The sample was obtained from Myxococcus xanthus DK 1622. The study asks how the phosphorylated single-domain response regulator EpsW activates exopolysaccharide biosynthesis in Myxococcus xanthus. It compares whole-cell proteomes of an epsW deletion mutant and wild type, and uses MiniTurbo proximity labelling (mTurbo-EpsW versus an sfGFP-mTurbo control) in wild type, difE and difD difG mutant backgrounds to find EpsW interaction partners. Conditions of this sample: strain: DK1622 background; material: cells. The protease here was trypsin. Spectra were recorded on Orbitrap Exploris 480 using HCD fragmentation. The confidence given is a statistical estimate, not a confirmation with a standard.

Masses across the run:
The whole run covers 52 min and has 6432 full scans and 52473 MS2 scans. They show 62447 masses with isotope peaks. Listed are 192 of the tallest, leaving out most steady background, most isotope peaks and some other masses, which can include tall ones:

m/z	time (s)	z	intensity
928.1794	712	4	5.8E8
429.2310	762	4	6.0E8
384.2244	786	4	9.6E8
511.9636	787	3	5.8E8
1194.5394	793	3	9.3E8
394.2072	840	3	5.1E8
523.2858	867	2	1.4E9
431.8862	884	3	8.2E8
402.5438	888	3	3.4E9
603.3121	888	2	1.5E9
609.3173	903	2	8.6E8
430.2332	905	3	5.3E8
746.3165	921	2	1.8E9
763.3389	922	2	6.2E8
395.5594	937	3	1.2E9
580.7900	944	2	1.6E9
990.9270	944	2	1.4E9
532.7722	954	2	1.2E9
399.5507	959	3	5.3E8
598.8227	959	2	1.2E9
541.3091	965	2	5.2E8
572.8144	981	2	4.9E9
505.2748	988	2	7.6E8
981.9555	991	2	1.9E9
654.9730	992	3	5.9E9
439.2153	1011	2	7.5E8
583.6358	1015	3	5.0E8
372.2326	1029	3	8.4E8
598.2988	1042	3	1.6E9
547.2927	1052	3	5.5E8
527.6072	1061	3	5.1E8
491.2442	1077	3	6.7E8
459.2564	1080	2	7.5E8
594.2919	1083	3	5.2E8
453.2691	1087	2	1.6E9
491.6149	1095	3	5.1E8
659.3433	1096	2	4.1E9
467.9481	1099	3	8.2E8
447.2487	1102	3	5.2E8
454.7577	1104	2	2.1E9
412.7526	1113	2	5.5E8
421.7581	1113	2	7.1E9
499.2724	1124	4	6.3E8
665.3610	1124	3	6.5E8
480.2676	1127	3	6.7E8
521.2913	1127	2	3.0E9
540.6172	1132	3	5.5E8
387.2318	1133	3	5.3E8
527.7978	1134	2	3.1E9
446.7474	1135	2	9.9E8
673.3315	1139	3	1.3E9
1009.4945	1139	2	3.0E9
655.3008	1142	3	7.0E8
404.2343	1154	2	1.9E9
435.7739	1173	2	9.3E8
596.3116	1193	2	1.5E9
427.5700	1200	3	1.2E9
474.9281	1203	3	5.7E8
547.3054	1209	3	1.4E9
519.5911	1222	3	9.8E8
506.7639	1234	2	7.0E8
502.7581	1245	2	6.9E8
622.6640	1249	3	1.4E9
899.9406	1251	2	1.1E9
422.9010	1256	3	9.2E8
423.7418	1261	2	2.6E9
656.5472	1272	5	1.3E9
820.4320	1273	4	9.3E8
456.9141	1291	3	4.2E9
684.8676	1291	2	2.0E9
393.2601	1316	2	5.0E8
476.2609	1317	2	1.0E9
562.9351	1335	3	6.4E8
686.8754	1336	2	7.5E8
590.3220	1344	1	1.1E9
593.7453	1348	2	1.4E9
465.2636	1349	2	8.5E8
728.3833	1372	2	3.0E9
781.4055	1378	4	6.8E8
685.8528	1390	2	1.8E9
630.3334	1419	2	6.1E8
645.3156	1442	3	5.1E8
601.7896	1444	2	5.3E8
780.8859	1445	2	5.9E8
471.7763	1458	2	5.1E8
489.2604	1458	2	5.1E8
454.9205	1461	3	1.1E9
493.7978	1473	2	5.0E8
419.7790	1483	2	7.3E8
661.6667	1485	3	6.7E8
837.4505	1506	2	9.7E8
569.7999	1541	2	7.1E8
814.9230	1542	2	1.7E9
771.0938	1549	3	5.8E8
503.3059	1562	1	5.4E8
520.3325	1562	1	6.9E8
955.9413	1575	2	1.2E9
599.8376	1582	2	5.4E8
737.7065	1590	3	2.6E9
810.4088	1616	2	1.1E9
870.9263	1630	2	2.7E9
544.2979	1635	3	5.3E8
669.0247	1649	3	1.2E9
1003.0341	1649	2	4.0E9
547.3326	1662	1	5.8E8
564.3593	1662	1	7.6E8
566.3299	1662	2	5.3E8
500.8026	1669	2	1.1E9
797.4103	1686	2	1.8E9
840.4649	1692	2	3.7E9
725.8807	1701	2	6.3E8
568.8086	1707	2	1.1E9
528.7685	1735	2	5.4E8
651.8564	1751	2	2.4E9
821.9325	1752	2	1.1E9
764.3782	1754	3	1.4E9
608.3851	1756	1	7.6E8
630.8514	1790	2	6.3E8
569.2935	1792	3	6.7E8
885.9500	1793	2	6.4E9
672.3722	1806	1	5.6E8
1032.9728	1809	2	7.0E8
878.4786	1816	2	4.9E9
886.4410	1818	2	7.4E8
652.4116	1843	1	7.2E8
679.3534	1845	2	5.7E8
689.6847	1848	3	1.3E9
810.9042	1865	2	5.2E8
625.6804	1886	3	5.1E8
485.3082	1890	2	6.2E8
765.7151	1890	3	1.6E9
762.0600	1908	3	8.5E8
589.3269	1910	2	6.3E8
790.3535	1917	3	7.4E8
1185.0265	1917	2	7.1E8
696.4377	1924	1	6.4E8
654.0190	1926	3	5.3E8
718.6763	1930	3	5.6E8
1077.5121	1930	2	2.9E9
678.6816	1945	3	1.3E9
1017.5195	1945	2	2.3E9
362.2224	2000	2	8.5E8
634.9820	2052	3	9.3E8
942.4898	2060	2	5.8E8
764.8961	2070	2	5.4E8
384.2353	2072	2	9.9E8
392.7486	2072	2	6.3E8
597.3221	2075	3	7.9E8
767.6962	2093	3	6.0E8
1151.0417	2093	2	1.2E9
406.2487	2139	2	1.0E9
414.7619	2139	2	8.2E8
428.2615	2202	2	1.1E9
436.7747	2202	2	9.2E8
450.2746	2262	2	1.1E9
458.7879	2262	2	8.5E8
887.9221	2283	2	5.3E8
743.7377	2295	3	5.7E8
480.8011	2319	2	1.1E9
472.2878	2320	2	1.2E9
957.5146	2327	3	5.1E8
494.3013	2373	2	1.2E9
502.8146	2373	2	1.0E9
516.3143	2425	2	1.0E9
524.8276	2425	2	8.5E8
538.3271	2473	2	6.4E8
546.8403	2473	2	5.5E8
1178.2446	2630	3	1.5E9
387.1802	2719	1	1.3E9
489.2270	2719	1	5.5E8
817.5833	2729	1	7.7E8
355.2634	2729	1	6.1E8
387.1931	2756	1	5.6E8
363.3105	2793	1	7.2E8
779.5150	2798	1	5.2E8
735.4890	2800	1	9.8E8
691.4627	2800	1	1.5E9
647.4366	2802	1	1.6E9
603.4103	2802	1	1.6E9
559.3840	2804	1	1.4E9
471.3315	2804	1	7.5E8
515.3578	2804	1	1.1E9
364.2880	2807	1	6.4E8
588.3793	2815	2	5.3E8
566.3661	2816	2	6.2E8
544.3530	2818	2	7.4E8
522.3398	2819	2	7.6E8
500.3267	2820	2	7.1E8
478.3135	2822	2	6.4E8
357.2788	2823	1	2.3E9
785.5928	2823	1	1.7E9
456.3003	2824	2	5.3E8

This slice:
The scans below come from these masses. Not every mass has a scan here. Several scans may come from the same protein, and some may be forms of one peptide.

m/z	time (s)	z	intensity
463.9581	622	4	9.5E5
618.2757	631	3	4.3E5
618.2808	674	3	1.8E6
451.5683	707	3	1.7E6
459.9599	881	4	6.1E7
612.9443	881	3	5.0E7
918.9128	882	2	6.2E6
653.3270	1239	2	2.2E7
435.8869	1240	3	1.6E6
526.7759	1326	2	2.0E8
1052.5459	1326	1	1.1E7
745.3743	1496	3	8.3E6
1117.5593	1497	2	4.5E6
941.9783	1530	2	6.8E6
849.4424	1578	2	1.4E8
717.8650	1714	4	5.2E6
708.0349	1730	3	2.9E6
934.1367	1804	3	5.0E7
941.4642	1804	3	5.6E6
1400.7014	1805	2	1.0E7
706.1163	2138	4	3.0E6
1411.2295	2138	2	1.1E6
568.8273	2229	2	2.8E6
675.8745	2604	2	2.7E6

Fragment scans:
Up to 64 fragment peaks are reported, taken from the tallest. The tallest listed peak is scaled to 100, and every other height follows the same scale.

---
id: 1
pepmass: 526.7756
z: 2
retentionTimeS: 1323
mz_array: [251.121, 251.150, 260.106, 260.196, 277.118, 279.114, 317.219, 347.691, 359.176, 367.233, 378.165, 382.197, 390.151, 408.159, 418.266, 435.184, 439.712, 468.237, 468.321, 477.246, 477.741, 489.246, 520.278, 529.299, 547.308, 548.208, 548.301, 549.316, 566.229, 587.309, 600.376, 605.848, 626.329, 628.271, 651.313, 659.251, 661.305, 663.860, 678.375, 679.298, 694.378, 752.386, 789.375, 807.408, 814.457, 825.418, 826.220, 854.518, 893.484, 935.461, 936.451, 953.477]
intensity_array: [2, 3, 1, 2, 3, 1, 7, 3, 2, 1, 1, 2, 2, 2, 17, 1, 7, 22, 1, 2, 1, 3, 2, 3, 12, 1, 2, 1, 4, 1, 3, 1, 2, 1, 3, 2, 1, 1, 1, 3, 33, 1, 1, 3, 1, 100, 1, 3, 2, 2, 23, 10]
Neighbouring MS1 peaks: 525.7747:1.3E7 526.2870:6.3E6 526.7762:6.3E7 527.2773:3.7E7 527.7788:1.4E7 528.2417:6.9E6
First choice: VQMFETGIK - 0.99
From: ATP synthase subunit beta (atpD, Q1CX36)
Marked peaks:
* 251.121 = internal-MF-CO
* 260.106 = internal-QM
* 260.196 = y(2)
* 277.118 = internal-FE
* 279.114 = internal-MF
* 317.219 = y(3)
* 347.691 = y(6)++
* 359.176 = b(3)
* 378.165 = internal-FET
* 390.151 = internal-MFE-H2O
* 408.159 = internal-MFE
* 418.266 = y(4)
* 468.237 = y(8)-H2O++
* 477.246 = y(8)++
* 529.299 = y(5)-H2O
* 547.308 = y(5)
* 694.378 = y(6)
* 807.408 = y(7)-H2O
* 825.418 = y(7)
* 935.461 = y(8)-H2O
* 936.451 = y(8)-NH3
* 953.477 = y(8)

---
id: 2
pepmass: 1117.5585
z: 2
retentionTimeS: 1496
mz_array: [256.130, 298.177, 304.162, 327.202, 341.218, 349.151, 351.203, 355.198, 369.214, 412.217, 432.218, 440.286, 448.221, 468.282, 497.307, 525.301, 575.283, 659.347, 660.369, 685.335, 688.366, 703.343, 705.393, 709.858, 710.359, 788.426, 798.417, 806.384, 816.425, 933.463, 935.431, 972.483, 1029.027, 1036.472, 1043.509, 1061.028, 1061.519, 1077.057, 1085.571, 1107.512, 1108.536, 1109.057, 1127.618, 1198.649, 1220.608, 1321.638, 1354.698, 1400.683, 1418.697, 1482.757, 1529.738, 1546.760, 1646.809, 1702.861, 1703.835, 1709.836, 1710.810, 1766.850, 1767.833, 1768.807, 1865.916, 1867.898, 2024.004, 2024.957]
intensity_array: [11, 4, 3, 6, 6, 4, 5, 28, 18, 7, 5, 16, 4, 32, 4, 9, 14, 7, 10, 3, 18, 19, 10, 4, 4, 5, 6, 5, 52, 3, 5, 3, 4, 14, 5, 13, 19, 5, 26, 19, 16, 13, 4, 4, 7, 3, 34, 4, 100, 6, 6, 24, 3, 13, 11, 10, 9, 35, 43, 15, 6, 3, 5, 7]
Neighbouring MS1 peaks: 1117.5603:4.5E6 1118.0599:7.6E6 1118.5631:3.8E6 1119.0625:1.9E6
First choice: IPSAVGYQPTLATEM(ox)GGLQER - 0.99
From: ATP synthase subunit beta (atpD, Q1CX36)
Marked peaks:
* 256.130 = internal-PSA
* 298.177 = b(3)
* 304.162 = y(2)
* 341.218 = a(4)
* 349.151 = internal-GYQ
* 351.203 = b(4)-H2O
* 355.198 = internal-PSAV
* 369.214 = b(4)
* 412.217 = internal-PSAVG
* 432.218 = y(3)
* 440.286 = a(5)
* 448.221 = internal-VGYQ
* 468.282 = b(5)
* 497.307 = a(6)
* 525.301 = b(6)
* 575.283 = internal-PSAVGY
* 659.347 = y(6)
* 660.369 = a(7)
* 688.366 = b(7)
* 709.858 = y(13)++
* 710.359 = y(13)++ M+1
* 798.417 = b(8)-H2O
* 806.384 = y(7)
* 816.425 = b(8)
* 933.463 = y(17)++
* 935.431 = y(8)
* 972.483 = y(9)-CH4SO
* 1029.027 = y(20)-CH4SO++
* 1036.472 = y(9)
* 1043.509 = y(10)-CH4SO
* 1061.028 = y(20)++
* 1107.512 = y(10)
* 1108.536 = precursor-H2O++
* 1109.057 = precursor-NH3++
* 1127.618 = b(11)
* 1198.649 = b(12)
* 1220.608 = y(11)
* 1321.638 = y(12)
* 1354.698 = y(13)-CH4SO
* 1400.683 = y(13)-H2O
* 1418.697 = y(13)
* 1482.757 = y(14)-CH4SO
* 1529.738 = y(14)-NH3
* 1546.760 = y(14)
* 1709.836 = y(15)
* 1766.850 = y(16)
* 1865.916 = y(17)
* 2024.004 = y(19)

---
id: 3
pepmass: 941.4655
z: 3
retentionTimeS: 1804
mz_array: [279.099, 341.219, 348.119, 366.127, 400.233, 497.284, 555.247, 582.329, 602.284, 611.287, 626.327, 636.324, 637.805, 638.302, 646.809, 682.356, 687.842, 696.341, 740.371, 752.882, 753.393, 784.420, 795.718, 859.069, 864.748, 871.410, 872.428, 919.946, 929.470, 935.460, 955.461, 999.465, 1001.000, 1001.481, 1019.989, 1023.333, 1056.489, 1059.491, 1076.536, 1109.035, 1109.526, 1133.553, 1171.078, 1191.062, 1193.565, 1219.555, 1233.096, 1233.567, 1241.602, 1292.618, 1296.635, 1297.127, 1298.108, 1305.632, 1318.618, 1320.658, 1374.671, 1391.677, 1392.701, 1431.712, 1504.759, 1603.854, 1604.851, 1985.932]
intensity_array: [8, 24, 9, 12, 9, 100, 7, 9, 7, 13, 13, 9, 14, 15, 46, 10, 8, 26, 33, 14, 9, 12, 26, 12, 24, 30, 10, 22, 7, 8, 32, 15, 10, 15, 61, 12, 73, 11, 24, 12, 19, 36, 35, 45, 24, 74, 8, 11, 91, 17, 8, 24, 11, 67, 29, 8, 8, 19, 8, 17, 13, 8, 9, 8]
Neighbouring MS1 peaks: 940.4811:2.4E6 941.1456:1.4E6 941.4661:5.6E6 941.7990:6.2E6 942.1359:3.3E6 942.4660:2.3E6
First choice: unassigned

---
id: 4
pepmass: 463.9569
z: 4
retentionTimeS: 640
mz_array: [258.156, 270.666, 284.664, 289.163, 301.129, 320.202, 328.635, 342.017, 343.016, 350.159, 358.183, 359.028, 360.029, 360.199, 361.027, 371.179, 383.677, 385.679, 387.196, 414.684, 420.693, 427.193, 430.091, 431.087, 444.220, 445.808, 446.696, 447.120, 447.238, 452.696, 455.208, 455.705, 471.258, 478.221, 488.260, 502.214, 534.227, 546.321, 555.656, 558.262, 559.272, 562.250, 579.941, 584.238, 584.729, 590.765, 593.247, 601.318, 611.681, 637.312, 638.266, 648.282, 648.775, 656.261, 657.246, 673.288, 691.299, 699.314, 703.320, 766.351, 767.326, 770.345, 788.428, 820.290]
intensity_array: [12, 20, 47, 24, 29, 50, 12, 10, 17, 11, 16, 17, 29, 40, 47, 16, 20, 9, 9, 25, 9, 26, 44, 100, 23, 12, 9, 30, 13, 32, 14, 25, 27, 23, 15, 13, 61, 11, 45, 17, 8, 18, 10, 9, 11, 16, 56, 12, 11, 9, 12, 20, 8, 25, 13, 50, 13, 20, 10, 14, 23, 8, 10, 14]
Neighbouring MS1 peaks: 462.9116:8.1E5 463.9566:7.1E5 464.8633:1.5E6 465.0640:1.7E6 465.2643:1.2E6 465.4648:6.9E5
First choice: TREGNDLYHEM(ox)QDTK - 0.99
From: ATP synthase subunit beta (atpD, Q1CX36)
Marked peaks:
* 258.156 = b(2)
* 328.635 = b(6)-NH3++
* 387.196 = b(3)
* 420.693 = y(7)-CH4SO++
* 427.193 = b(4)-NH3
* 444.220 = b(4)
* 452.696 = y(7)++
* 534.227 = y(8)++
* 558.262 = b(5)
* 590.765 = y(9)++
* 648.282 = y(10)++
* 656.261 = b(6)-NH3
* 673.288 = b(6)
* 767.326 = y(6)

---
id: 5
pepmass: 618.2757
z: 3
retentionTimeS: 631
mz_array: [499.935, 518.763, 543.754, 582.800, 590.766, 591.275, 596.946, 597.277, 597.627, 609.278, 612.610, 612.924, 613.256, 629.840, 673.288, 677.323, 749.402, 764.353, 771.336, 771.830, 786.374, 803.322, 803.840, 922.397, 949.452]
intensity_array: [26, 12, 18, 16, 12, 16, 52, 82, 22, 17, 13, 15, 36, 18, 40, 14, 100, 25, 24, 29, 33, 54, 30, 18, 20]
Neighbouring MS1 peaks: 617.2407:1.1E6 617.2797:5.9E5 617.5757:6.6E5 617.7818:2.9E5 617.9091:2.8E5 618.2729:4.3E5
First choice: TREGNDLYHEM(ox)QDTK - 0.90
From: ATP synthase subunit beta (atpD, Q1CX36)
Marked peaks:
* 543.754 = b(9)++
* 590.766 = y(9)++
* 596.946 = precursor-CH4SO+++
* 597.277 = precursor-CH4SO+++ M+1
* 612.610 = precursor-NH3+++
* 673.288 = b(6)
* 786.374 = b(7)
* 803.322 = b(13)++
* 949.452 = b(8)

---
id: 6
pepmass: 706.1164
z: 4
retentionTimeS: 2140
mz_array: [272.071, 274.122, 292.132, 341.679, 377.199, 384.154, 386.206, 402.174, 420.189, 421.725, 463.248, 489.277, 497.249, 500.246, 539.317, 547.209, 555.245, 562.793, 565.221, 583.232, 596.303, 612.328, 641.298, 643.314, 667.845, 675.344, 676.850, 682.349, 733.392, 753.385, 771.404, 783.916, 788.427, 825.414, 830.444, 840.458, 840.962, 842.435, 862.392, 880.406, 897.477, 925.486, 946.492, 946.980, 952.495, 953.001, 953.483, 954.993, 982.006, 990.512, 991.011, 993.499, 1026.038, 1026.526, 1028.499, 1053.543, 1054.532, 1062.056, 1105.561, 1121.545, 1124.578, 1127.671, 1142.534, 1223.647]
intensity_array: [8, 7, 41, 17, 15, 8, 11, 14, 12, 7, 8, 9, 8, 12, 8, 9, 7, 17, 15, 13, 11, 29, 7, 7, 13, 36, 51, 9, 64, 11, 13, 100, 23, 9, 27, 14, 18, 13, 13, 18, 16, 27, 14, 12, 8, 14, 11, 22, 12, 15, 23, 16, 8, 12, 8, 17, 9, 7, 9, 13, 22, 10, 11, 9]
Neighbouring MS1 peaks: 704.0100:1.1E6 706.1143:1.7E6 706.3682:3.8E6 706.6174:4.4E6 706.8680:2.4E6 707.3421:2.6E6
First choice: VTNANLSAAADNLTLEVAQHLGENTVR - 0.99
From: ATP synthase subunit beta (atpD, Q1CX36)
Marked peaks:
* 386.206 = b(4)
* 463.248 = y(8)++
* 489.277 = y(4)
* 500.246 = b(5)
* 562.793 = y(10)++
* 596.303 = b(6)-NH3
* 612.328 = y(11)++
* 667.845 = y(12)-H2O++
* 675.344 = y(6)
* 676.850 = y(12)++
* 682.349 = b(7)-H2O
* 733.392 = y(13)++
* 753.385 = b(8)-H2O
* 771.404 = b(8)
* 783.916 = y(14)++
* 788.427 = y(7)
* 825.414 = b(9)-NH3
* 840.458 = y(15)++
* 840.962 = y(15)++ M+1
* 842.435 = b(9)
* 897.477 = y(16)++
* 925.486 = y(8)
* 954.993 = y(17)++
* 982.006 = y(18)-NH3++
* 990.512 = y(18)++
* 991.011 = y(18)++ M+1
* 1026.038 = y(19)++
* 1028.499 = b(11)
* 1053.543 = y(9)
* 1124.578 = y(10)
* 1142.534 = b(12)
* 1223.647 = y(11)

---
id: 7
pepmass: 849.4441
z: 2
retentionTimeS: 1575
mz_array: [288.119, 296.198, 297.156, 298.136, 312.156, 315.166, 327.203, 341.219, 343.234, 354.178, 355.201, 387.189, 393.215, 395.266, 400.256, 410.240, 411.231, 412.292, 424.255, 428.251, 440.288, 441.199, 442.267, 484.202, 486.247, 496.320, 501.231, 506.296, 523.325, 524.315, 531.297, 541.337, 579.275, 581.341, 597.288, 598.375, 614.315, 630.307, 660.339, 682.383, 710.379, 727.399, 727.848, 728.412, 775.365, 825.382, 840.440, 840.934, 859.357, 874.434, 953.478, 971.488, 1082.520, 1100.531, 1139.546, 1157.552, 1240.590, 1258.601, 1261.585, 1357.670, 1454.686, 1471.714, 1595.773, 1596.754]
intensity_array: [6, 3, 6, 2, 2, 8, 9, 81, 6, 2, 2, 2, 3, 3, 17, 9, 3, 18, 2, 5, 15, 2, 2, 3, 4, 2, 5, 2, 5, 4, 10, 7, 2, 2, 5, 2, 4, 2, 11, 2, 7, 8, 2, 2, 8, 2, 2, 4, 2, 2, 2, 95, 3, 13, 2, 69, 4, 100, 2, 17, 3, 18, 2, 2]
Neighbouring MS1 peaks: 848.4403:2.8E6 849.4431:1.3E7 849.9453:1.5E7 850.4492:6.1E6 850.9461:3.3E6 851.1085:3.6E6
First choice: ILNVTGEPVDEMGPVK - 0.99
From: ATP synthase subunit beta (atpD, Q1CX36)
Marked peaks:
* 288.119 = internal-TGE
* 297.156 = internal-NVT-H2O
* 312.156 = internal-PVD
* 315.166 = internal-NVT
* 327.203 = internal-LNV
* 341.219 = b(3)
* 343.234 = y(3)
* 387.189 = internal-VTGE
* 400.256 = y(4)
* 412.292 = a(4)
* 428.251 = internal-LNVT
* 440.288 = b(4)
* 441.199 = internal-EPVD
* 486.247 = y(9)++
* 523.325 = b(5)-H2O
* 531.297 = y(5)
* 541.337 = b(5)
* 579.275 = y(11)++
* 660.339 = y(6)
* 710.379 = b(7)-NH3
* 727.399 = b(7)
* 727.848 = y(14)-NH3++
* 775.365 = y(7)
* 840.440 = precursor-H2O++
* 840.934 = precursor-NH3++
* 874.434 = y(8)
* 953.478 = y(9)-H2O
* 971.488 = y(9)
* 1082.520 = y(10)-H2O
* 1100.531 = y(10)
* 1139.546 = y(11)-H2O
* 1157.552 = y(11)
* 1240.590 = y(12)-H2O
* 1258.601 = y(12)
* 1357.670 = y(13)
* 1454.686 = y(14)-NH3
* 1471.714 = y(14)

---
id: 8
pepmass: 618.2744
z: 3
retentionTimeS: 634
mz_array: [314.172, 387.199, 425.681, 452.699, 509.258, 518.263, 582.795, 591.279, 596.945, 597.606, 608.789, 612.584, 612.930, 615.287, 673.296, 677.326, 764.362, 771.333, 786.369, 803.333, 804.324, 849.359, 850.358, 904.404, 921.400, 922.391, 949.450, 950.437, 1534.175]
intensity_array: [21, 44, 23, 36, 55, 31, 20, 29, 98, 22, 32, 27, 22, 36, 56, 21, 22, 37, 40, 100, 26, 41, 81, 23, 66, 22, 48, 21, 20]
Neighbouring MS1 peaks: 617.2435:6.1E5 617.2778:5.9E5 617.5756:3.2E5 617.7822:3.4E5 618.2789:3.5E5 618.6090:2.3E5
Same neutral mass as scan 4, in a different charge state and at about the same time. Shared peaks include scan 4's b(3), b(6) and y(7)++.
First choice: TREGNDLYHEM(ox)QDTK - 0.90
From: ATP synthase subunit beta (atpD, Q1CX36)
Marked peaks:
* 387.199 = b(3)
* 452.699 = y(7)++
* 596.945 = precursor-CH4SO+++
* 673.296 = b(6)
* 786.369 = b(7)
* 803.333 = b(13)++
* 949.450 = b(8)

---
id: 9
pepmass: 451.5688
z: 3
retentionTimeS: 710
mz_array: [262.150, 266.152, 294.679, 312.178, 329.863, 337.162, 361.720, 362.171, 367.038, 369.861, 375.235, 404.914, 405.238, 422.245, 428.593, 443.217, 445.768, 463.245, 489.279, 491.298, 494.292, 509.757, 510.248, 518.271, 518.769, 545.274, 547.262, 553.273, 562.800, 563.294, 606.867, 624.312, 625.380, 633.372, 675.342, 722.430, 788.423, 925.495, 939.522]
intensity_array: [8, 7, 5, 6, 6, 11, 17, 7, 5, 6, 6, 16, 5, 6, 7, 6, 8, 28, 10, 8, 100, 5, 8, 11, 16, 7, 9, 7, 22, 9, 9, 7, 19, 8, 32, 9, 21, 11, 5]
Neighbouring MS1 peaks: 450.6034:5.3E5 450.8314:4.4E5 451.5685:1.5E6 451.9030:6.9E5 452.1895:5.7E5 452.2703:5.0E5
Compared with scan 6, the neutral mass is about 1468.75 Da lighter. The peaks in common include that scan's y(4), y(6), y(7), y(8), y(8)++ and y(10)++.
First choice: EVAQHLGENTVR - 0.99
From: ATP synthase subunit beta (atpD, Q1CX36)
Marked peaks:
* 337.162 = internal-AQH
* 375.235 = y(3)
* 463.245 = y(8)++
* 489.279 = y(4)
* 518.271 = y(9)-H2O++
* 518.769 = y(9)-NH3++
* 547.262 = b(5)-H2O
* 562.800 = y(10)++
* 675.342 = y(6)
* 788.423 = y(7)
* 925.495 = y(8)

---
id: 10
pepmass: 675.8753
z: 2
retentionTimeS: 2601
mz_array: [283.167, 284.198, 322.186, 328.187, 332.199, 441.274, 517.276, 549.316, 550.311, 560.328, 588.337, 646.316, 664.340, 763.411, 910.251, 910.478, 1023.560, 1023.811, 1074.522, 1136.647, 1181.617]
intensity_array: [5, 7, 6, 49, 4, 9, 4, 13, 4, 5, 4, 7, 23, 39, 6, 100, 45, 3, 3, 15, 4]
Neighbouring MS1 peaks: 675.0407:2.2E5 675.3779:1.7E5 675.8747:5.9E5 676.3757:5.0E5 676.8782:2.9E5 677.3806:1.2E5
First choice: DVLLFVDNIFR - 0.99
From: ATP synthase subunit beta (atpD, Q1CX36)
Marked peaks:
* 322.186 = y(2)
* 328.187 = b(3)
* 441.274 = b(4)
* 549.316 = y(4)
* 588.337 = b(5)
* 664.340 = y(5)
* 763.411 = y(6)
* 910.478 = y(7)
* 1023.560 = y(8)
* 1136.647 = y(9)

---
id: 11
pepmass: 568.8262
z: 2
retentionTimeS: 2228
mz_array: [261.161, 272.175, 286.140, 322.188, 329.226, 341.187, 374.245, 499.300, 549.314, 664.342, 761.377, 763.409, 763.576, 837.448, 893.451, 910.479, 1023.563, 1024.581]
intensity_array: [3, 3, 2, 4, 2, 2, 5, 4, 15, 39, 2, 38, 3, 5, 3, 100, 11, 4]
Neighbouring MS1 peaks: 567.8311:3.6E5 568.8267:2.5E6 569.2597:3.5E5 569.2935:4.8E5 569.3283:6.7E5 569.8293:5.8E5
Against scan 10, this peptide measures about 214.10 Da lighter. The peaks in common include scan 10's y(2), y(4), y(5), y(6), y(7) and y(8). Shifted by that mass: scan 10's b(5) to 374.245 (b(3) here).
First choice: LLFVDNIFR - 0.99
From: ATP synthase subunit beta (atpD, Q1CX36)
Marked peaks:
* 261.161 = internal-LF
* 322.188 = y(2)
* 374.245 = b(3)
* 549.314 = y(4)
* 664.342 = y(5)
* 763.409 = y(6)
* 893.451 = y(7)-NH3
* 910.479 = y(7)
* 1023.563 = y(8)

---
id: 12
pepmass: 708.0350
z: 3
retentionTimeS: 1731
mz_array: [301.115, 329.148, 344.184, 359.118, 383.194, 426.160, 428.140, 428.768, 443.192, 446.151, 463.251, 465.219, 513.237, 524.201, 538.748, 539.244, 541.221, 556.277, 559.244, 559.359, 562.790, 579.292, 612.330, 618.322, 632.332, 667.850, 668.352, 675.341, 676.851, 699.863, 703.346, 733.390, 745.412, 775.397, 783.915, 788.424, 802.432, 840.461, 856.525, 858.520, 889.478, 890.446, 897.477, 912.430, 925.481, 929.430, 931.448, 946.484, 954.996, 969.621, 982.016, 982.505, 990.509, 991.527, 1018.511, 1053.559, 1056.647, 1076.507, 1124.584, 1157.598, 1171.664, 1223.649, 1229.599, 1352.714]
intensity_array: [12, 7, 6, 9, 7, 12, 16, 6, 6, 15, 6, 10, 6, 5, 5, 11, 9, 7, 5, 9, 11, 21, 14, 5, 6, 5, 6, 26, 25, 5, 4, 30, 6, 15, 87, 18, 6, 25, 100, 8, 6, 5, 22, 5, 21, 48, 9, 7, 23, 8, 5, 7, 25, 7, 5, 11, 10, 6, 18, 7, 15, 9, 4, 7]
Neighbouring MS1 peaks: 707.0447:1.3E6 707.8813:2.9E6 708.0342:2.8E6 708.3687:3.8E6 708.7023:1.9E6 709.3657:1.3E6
Relative to scan 6, this peptide measures about 699.35 Da lighter. The peaks in common include scan 6's y(11)++, y(12)++, y(13)++, y(14)++, y(15)++, y(16)++, y(17)++ and y(18)++. Shifted by that mass: scan 6's b(11) to 329.148 (b(4) here), b(12) to 443.192 (b(5) here).
First choice: AAADNLTLEVAQHLGENTVR - 0.99
From: ATP synthase subunit beta (atpD, Q1CX36)
Marked peaks:
* 301.115 = internal-ADN
* 329.148 = b(4)
* 344.184 = internal-TLE
* 426.160 = b(5)-NH3
* 443.192 = b(5)
* 463.251 = y(8)++
* 539.244 = b(6)-NH3
* 556.277 = b(6)
* 562.790 = y(10)++
* 612.330 = y(11)++
* 618.322 = y(5)
* 667.850 = b(13)++
* 668.352 = b(13)++ M+1
* 675.341 = y(6)
* 676.851 = y(12)++
* 733.390 = y(13)++
* 775.397 = y(14)-NH3++
* 783.915 = y(14)++
* 788.424 = y(7)
* 840.461 = y(15)++
* 897.477 = y(16)++
* 925.481 = y(8)
* 946.484 = y(17)-NH3++
* 954.996 = y(17)++
* 982.016 = y(18)-NH3++
* 990.509 = y(18)++
* 1053.559 = y(9)
* 1124.584 = y(10)
* 1223.649 = y(11)
* 1352.714 = y(12)

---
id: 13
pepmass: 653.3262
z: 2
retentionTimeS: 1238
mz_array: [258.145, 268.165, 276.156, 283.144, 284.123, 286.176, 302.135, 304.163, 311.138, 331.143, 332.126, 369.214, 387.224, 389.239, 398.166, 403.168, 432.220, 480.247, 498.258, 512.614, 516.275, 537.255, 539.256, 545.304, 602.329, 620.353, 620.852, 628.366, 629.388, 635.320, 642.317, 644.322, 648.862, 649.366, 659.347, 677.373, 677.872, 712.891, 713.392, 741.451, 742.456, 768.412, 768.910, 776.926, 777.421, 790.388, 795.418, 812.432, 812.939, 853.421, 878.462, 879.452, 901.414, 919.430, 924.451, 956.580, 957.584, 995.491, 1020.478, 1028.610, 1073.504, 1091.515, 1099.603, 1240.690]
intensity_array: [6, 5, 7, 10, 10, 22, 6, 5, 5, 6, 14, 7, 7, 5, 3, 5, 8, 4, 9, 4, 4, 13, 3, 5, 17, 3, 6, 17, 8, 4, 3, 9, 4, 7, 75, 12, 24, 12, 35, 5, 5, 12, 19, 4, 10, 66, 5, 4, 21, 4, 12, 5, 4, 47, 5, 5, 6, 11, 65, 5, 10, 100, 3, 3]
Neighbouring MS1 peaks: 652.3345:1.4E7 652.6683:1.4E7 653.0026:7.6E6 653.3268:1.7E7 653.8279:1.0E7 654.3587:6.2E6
Against scan 2, the neutral mass is about 928.46 Da lighter. Shared peaks include scan 2's y(2), y(3) and y(6).
First choice: TLATEMGGLQER - 0.99
From: ATP synthase subunit beta (atpD, Q1CX36)
Marked peaks:
* 268.165 = b(3)-H2O
* 284.123 = internal-ATE-H2O
* 286.176 = b(3)
* 302.135 = internal-ATE
* 304.163 = y(2)
* 369.214 = b(4)-H2O
* 387.224 = b(4)
* 432.220 = y(3)
* 498.258 = b(5)-H2O
* 537.255 = y(10)-H2O++
* 545.304 = y(4)
* 602.329 = y(5)
* 642.317 = y(6)-NH3
* 644.322 = precursor-H2O++
* 659.347 = y(6)
* 790.388 = y(7)
* 901.414 = y(8)-H2O
* 919.430 = y(8)
* 1020.478 = y(9)
* 1073.504 = y(10)-H2O
* 1091.515 = y(10)

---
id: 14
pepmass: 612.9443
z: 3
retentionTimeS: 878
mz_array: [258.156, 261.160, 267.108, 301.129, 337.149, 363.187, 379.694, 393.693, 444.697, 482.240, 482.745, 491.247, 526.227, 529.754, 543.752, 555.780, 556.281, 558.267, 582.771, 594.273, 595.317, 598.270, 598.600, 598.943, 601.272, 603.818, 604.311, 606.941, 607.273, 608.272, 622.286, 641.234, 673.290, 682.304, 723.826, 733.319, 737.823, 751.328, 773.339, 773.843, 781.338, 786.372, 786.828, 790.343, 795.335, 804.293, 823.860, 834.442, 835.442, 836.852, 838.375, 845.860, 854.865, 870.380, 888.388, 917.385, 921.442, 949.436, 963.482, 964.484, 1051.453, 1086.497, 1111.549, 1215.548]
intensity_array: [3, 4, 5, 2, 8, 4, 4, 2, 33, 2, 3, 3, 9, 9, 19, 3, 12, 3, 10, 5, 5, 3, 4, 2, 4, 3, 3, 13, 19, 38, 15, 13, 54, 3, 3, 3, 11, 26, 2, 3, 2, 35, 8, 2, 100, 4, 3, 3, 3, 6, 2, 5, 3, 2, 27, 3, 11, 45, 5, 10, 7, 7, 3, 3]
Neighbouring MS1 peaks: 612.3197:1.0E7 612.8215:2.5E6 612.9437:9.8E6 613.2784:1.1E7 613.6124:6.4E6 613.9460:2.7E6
Compared with scan 4, the neutral mass is about 15.99 Da lighter. The peaks in common include that scan's b(2), b(5) and b(6). Moved by the same mass, divided by the ion's charge: scan 4's y(6) to 751.328, y(7)++ to 444.697, y(8)++ to 526.227, y(9)++ to 582.771.
First choice: TREGNDLYHEMQDTK - 0.99
From: ATP synthase subunit beta (atpD, Q1CX36)
Marked peaks:
* 258.156 = b(2)
* 267.108 = internal-HE
* 301.129 = internal-YH
* 337.149 = b(6)++
* 363.187 = y(3)
* 393.693 = b(7)++
* 444.697 = y(7)++
* 491.247 = y(4)
* 526.227 = y(8)++
* 543.752 = b(9)++
* 558.267 = b(5)
* 582.771 = y(9)++
* 606.941 = precursor-H2O+++
* 607.273 = precursor-NH3+++
* 608.272 = b(10)++
* 622.286 = y(5)
* 673.290 = b(6)
* 733.319 = y(6)-H2O
* 737.823 = b(12)++
* 751.328 = y(6)
* 781.338 = y(13)-H2O++
* 786.372 = b(7)
* 786.828 = b(13)-NH3++
* 790.343 = y(13)++
* 795.335 = b(13)++
* 836.852 = b(14)-H2O++
* 845.860 = b(14)++
* 870.380 = y(7)-H2O
* 888.388 = y(7)
* 921.442 = a(8)
* 949.436 = b(8)
* 1051.453 = y(8)
* 1086.497 = b(9)
* 1215.548 = b(10)

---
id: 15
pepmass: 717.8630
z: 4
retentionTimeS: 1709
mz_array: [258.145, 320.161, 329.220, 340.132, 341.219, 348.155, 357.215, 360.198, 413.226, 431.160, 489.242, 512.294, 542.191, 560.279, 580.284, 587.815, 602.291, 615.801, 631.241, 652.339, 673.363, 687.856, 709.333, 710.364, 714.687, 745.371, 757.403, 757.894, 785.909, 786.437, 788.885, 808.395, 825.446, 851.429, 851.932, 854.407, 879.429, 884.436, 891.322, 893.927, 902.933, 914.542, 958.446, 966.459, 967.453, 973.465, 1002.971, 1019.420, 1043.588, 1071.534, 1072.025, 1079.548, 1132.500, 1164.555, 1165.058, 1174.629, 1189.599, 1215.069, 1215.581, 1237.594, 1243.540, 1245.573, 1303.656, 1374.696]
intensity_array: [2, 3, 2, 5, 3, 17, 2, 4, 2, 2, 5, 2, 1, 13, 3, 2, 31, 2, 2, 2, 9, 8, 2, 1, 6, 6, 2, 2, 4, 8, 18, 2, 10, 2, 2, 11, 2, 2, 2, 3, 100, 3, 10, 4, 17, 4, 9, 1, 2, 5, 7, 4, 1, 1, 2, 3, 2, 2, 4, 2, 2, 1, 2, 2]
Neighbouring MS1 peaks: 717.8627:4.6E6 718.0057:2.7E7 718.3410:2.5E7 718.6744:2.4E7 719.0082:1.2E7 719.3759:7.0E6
Against scan 7, this peptide measures about 1170.55 Da heavier. The peaks in common include that scan's b(3). Moved by the same mass, divided by the ion's charge: scan 7's y(9)++ to 1071.534 (y(18)++ here), y(11)++ to 1164.555 (y(20)++ here).
First choice: ILNVTGEPVDEMGPVKAQEYWSIHR - 0.90
From: ATP synthase subunit beta (atpD, Q1CX36)
Marked peaks:
* 341.219 = b(3)
* 512.294 = y(4)
* 710.364 = b(7)-NH3
* 714.687 = y(18)+++
* 757.403 = y(12)++
* 785.909 = y(13)++
* 851.429 = y(14)++
* 851.932 = y(14)++ M+1
* 973.465 = y(16)++
* 1071.534 = y(18)++
* 1164.555 = y(20)++
* 1165.058 = y(20)++ M+1
* 1215.069 = y(21)++
* 1215.581 = y(21)++ M+1
Looks chimeric with: FAEPMSDAEMEKLLAEQGR, charge 3, m/z 718.01; its peaks: b(3) 348.155, y(3) 360.198, y(4) 489.242, y(5) 560.279, y(6) 673.363, y(8) 914.542, y(9) 1043.588, y(10) 1174.629, y(12) 1374.696

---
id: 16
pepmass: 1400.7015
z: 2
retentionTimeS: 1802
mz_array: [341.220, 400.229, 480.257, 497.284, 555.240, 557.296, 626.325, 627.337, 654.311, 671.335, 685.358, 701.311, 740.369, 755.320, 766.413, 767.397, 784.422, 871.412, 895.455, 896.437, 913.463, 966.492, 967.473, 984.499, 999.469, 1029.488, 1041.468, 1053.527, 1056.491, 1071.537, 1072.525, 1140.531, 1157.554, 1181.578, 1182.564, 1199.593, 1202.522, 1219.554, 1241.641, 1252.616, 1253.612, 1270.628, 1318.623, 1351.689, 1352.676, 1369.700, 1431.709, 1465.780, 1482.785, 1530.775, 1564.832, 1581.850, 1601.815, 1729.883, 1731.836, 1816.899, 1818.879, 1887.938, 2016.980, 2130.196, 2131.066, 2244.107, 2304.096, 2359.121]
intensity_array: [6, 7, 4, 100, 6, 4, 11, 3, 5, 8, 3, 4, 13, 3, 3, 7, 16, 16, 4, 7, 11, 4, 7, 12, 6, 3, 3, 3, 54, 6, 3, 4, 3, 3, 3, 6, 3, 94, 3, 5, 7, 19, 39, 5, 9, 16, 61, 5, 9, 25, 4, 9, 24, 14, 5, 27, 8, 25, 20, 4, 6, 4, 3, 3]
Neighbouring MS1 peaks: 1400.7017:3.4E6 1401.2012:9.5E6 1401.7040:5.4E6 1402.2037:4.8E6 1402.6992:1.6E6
First choice: VIQTDNLEASQAVLVYGQMNEPPGAR - 0.99
From: ATP synthase subunit beta (atpD, Q1CX36)
Marked peaks:
* 341.220 = b(3)
* 400.229 = y(4)
* 480.257 = y(5)-NH3
* 497.284 = y(5)
* 557.296 = b(5)
* 626.325 = y(6)
* 654.311 = b(6)-NH3
* 671.335 = b(6)
* 740.369 = y(7)
* 766.413 = b(7)-H2O
* 767.397 = b(7)-NH3
* 784.422 = b(7)
* 871.412 = y(8)
* 895.455 = b(8)-H2O
* 896.437 = b(8)-NH3
* 913.463 = b(8)
* 966.492 = b(9)-H2O
* 967.473 = b(9)-NH3
* 984.499 = b(9)
* 999.469 = y(9)
* 1053.527 = b(10)-H2O
* 1056.491 = y(10)
* 1071.537 = b(10)
* 1181.578 = b(11)-H2O
* 1182.564 = b(11)-NH3
* 1199.593 = b(11)
* 1202.522 = y(11)-NH3
* 1219.554 = y(11)
* 1252.616 = b(12)-H2O
* 1253.612 = b(12)-NH3
* 1270.628 = b(12)
* 1318.623 = y(12)
* 1351.689 = b(13)-H2O
* 1352.676 = b(13)-NH3
* 1369.700 = b(13)
* 1431.709 = y(13)
* 1482.785 = b(14)
* 1530.775 = y(14)
* 1564.832 = b(15)-NH3
* 1581.850 = b(15)
* 1601.815 = y(15)
* 1729.883 = y(16)
* 1816.899 = y(17)
* 1887.938 = y(18)
* 2016.980 = y(19)
* 2244.107 = y(21)
* 2359.121 = y(22)

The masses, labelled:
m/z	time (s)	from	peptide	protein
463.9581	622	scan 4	TREGNDLYHEM(ox)QDTK	atpD
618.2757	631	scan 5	TREGNDLYHEM(ox)QDTK	atpD
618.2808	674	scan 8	TREGNDLYHEM(ox)QDTK	atpD
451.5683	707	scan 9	EVAQHLGENTVR	atpD
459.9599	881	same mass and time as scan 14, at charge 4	TREGNDLYHEMQDTK	atpD
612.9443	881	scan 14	TREGNDLYHEMQDTK	atpD
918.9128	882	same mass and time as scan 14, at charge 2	TREGNDLYHEMQDTK	atpD
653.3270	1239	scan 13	TLATEMGGLQER	atpD
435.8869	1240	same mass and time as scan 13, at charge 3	TLATEMGGLQER	atpD
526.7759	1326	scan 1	VQMFETGIK	atpD
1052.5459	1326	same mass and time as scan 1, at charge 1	VQMFETGIK	atpD
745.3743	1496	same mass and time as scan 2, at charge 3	IPSAVGYQPTLATEM(ox)GGLQER	atpD
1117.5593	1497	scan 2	IPSAVGYQPTLATEM(ox)GGLQER	atpD
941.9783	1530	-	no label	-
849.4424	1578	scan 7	ILNVTGEPVDEMGPVK	atpD
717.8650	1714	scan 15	ILNVTGEPVDEMGPVKAQEYWSIHR	atpD
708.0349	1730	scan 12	AAADNLTLEVAQHLGENTVR	atpD
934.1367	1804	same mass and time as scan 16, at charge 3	VIQTDNLEASQAVLVYGQMNEPPGAR	atpD
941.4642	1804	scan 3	no label	-
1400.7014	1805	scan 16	VIQTDNLEASQAVLVYGQMNEPPGAR	atpD
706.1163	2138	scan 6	VTNANLSAAADNLTLEVAQHLGENTVR	atpD
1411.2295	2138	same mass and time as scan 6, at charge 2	VTNANLSAAADNLTLEVAQHLGENTVR	atpD
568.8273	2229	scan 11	LLFVDNIFR	atpD
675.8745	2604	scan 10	DVLLFVDNIFR	atpD

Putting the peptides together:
- Scans 1, 2, 4, 5, 6, 7, 8, 9, 10, 11, 12, 13, 14, 15 and 16: 12 peptides of ATP synthase subunit beta (atpD, Q1CX36). These scans cover residues 37-63, 98-122, 134-142, 194-234, 255-265 and 280-300 of its 481 residues.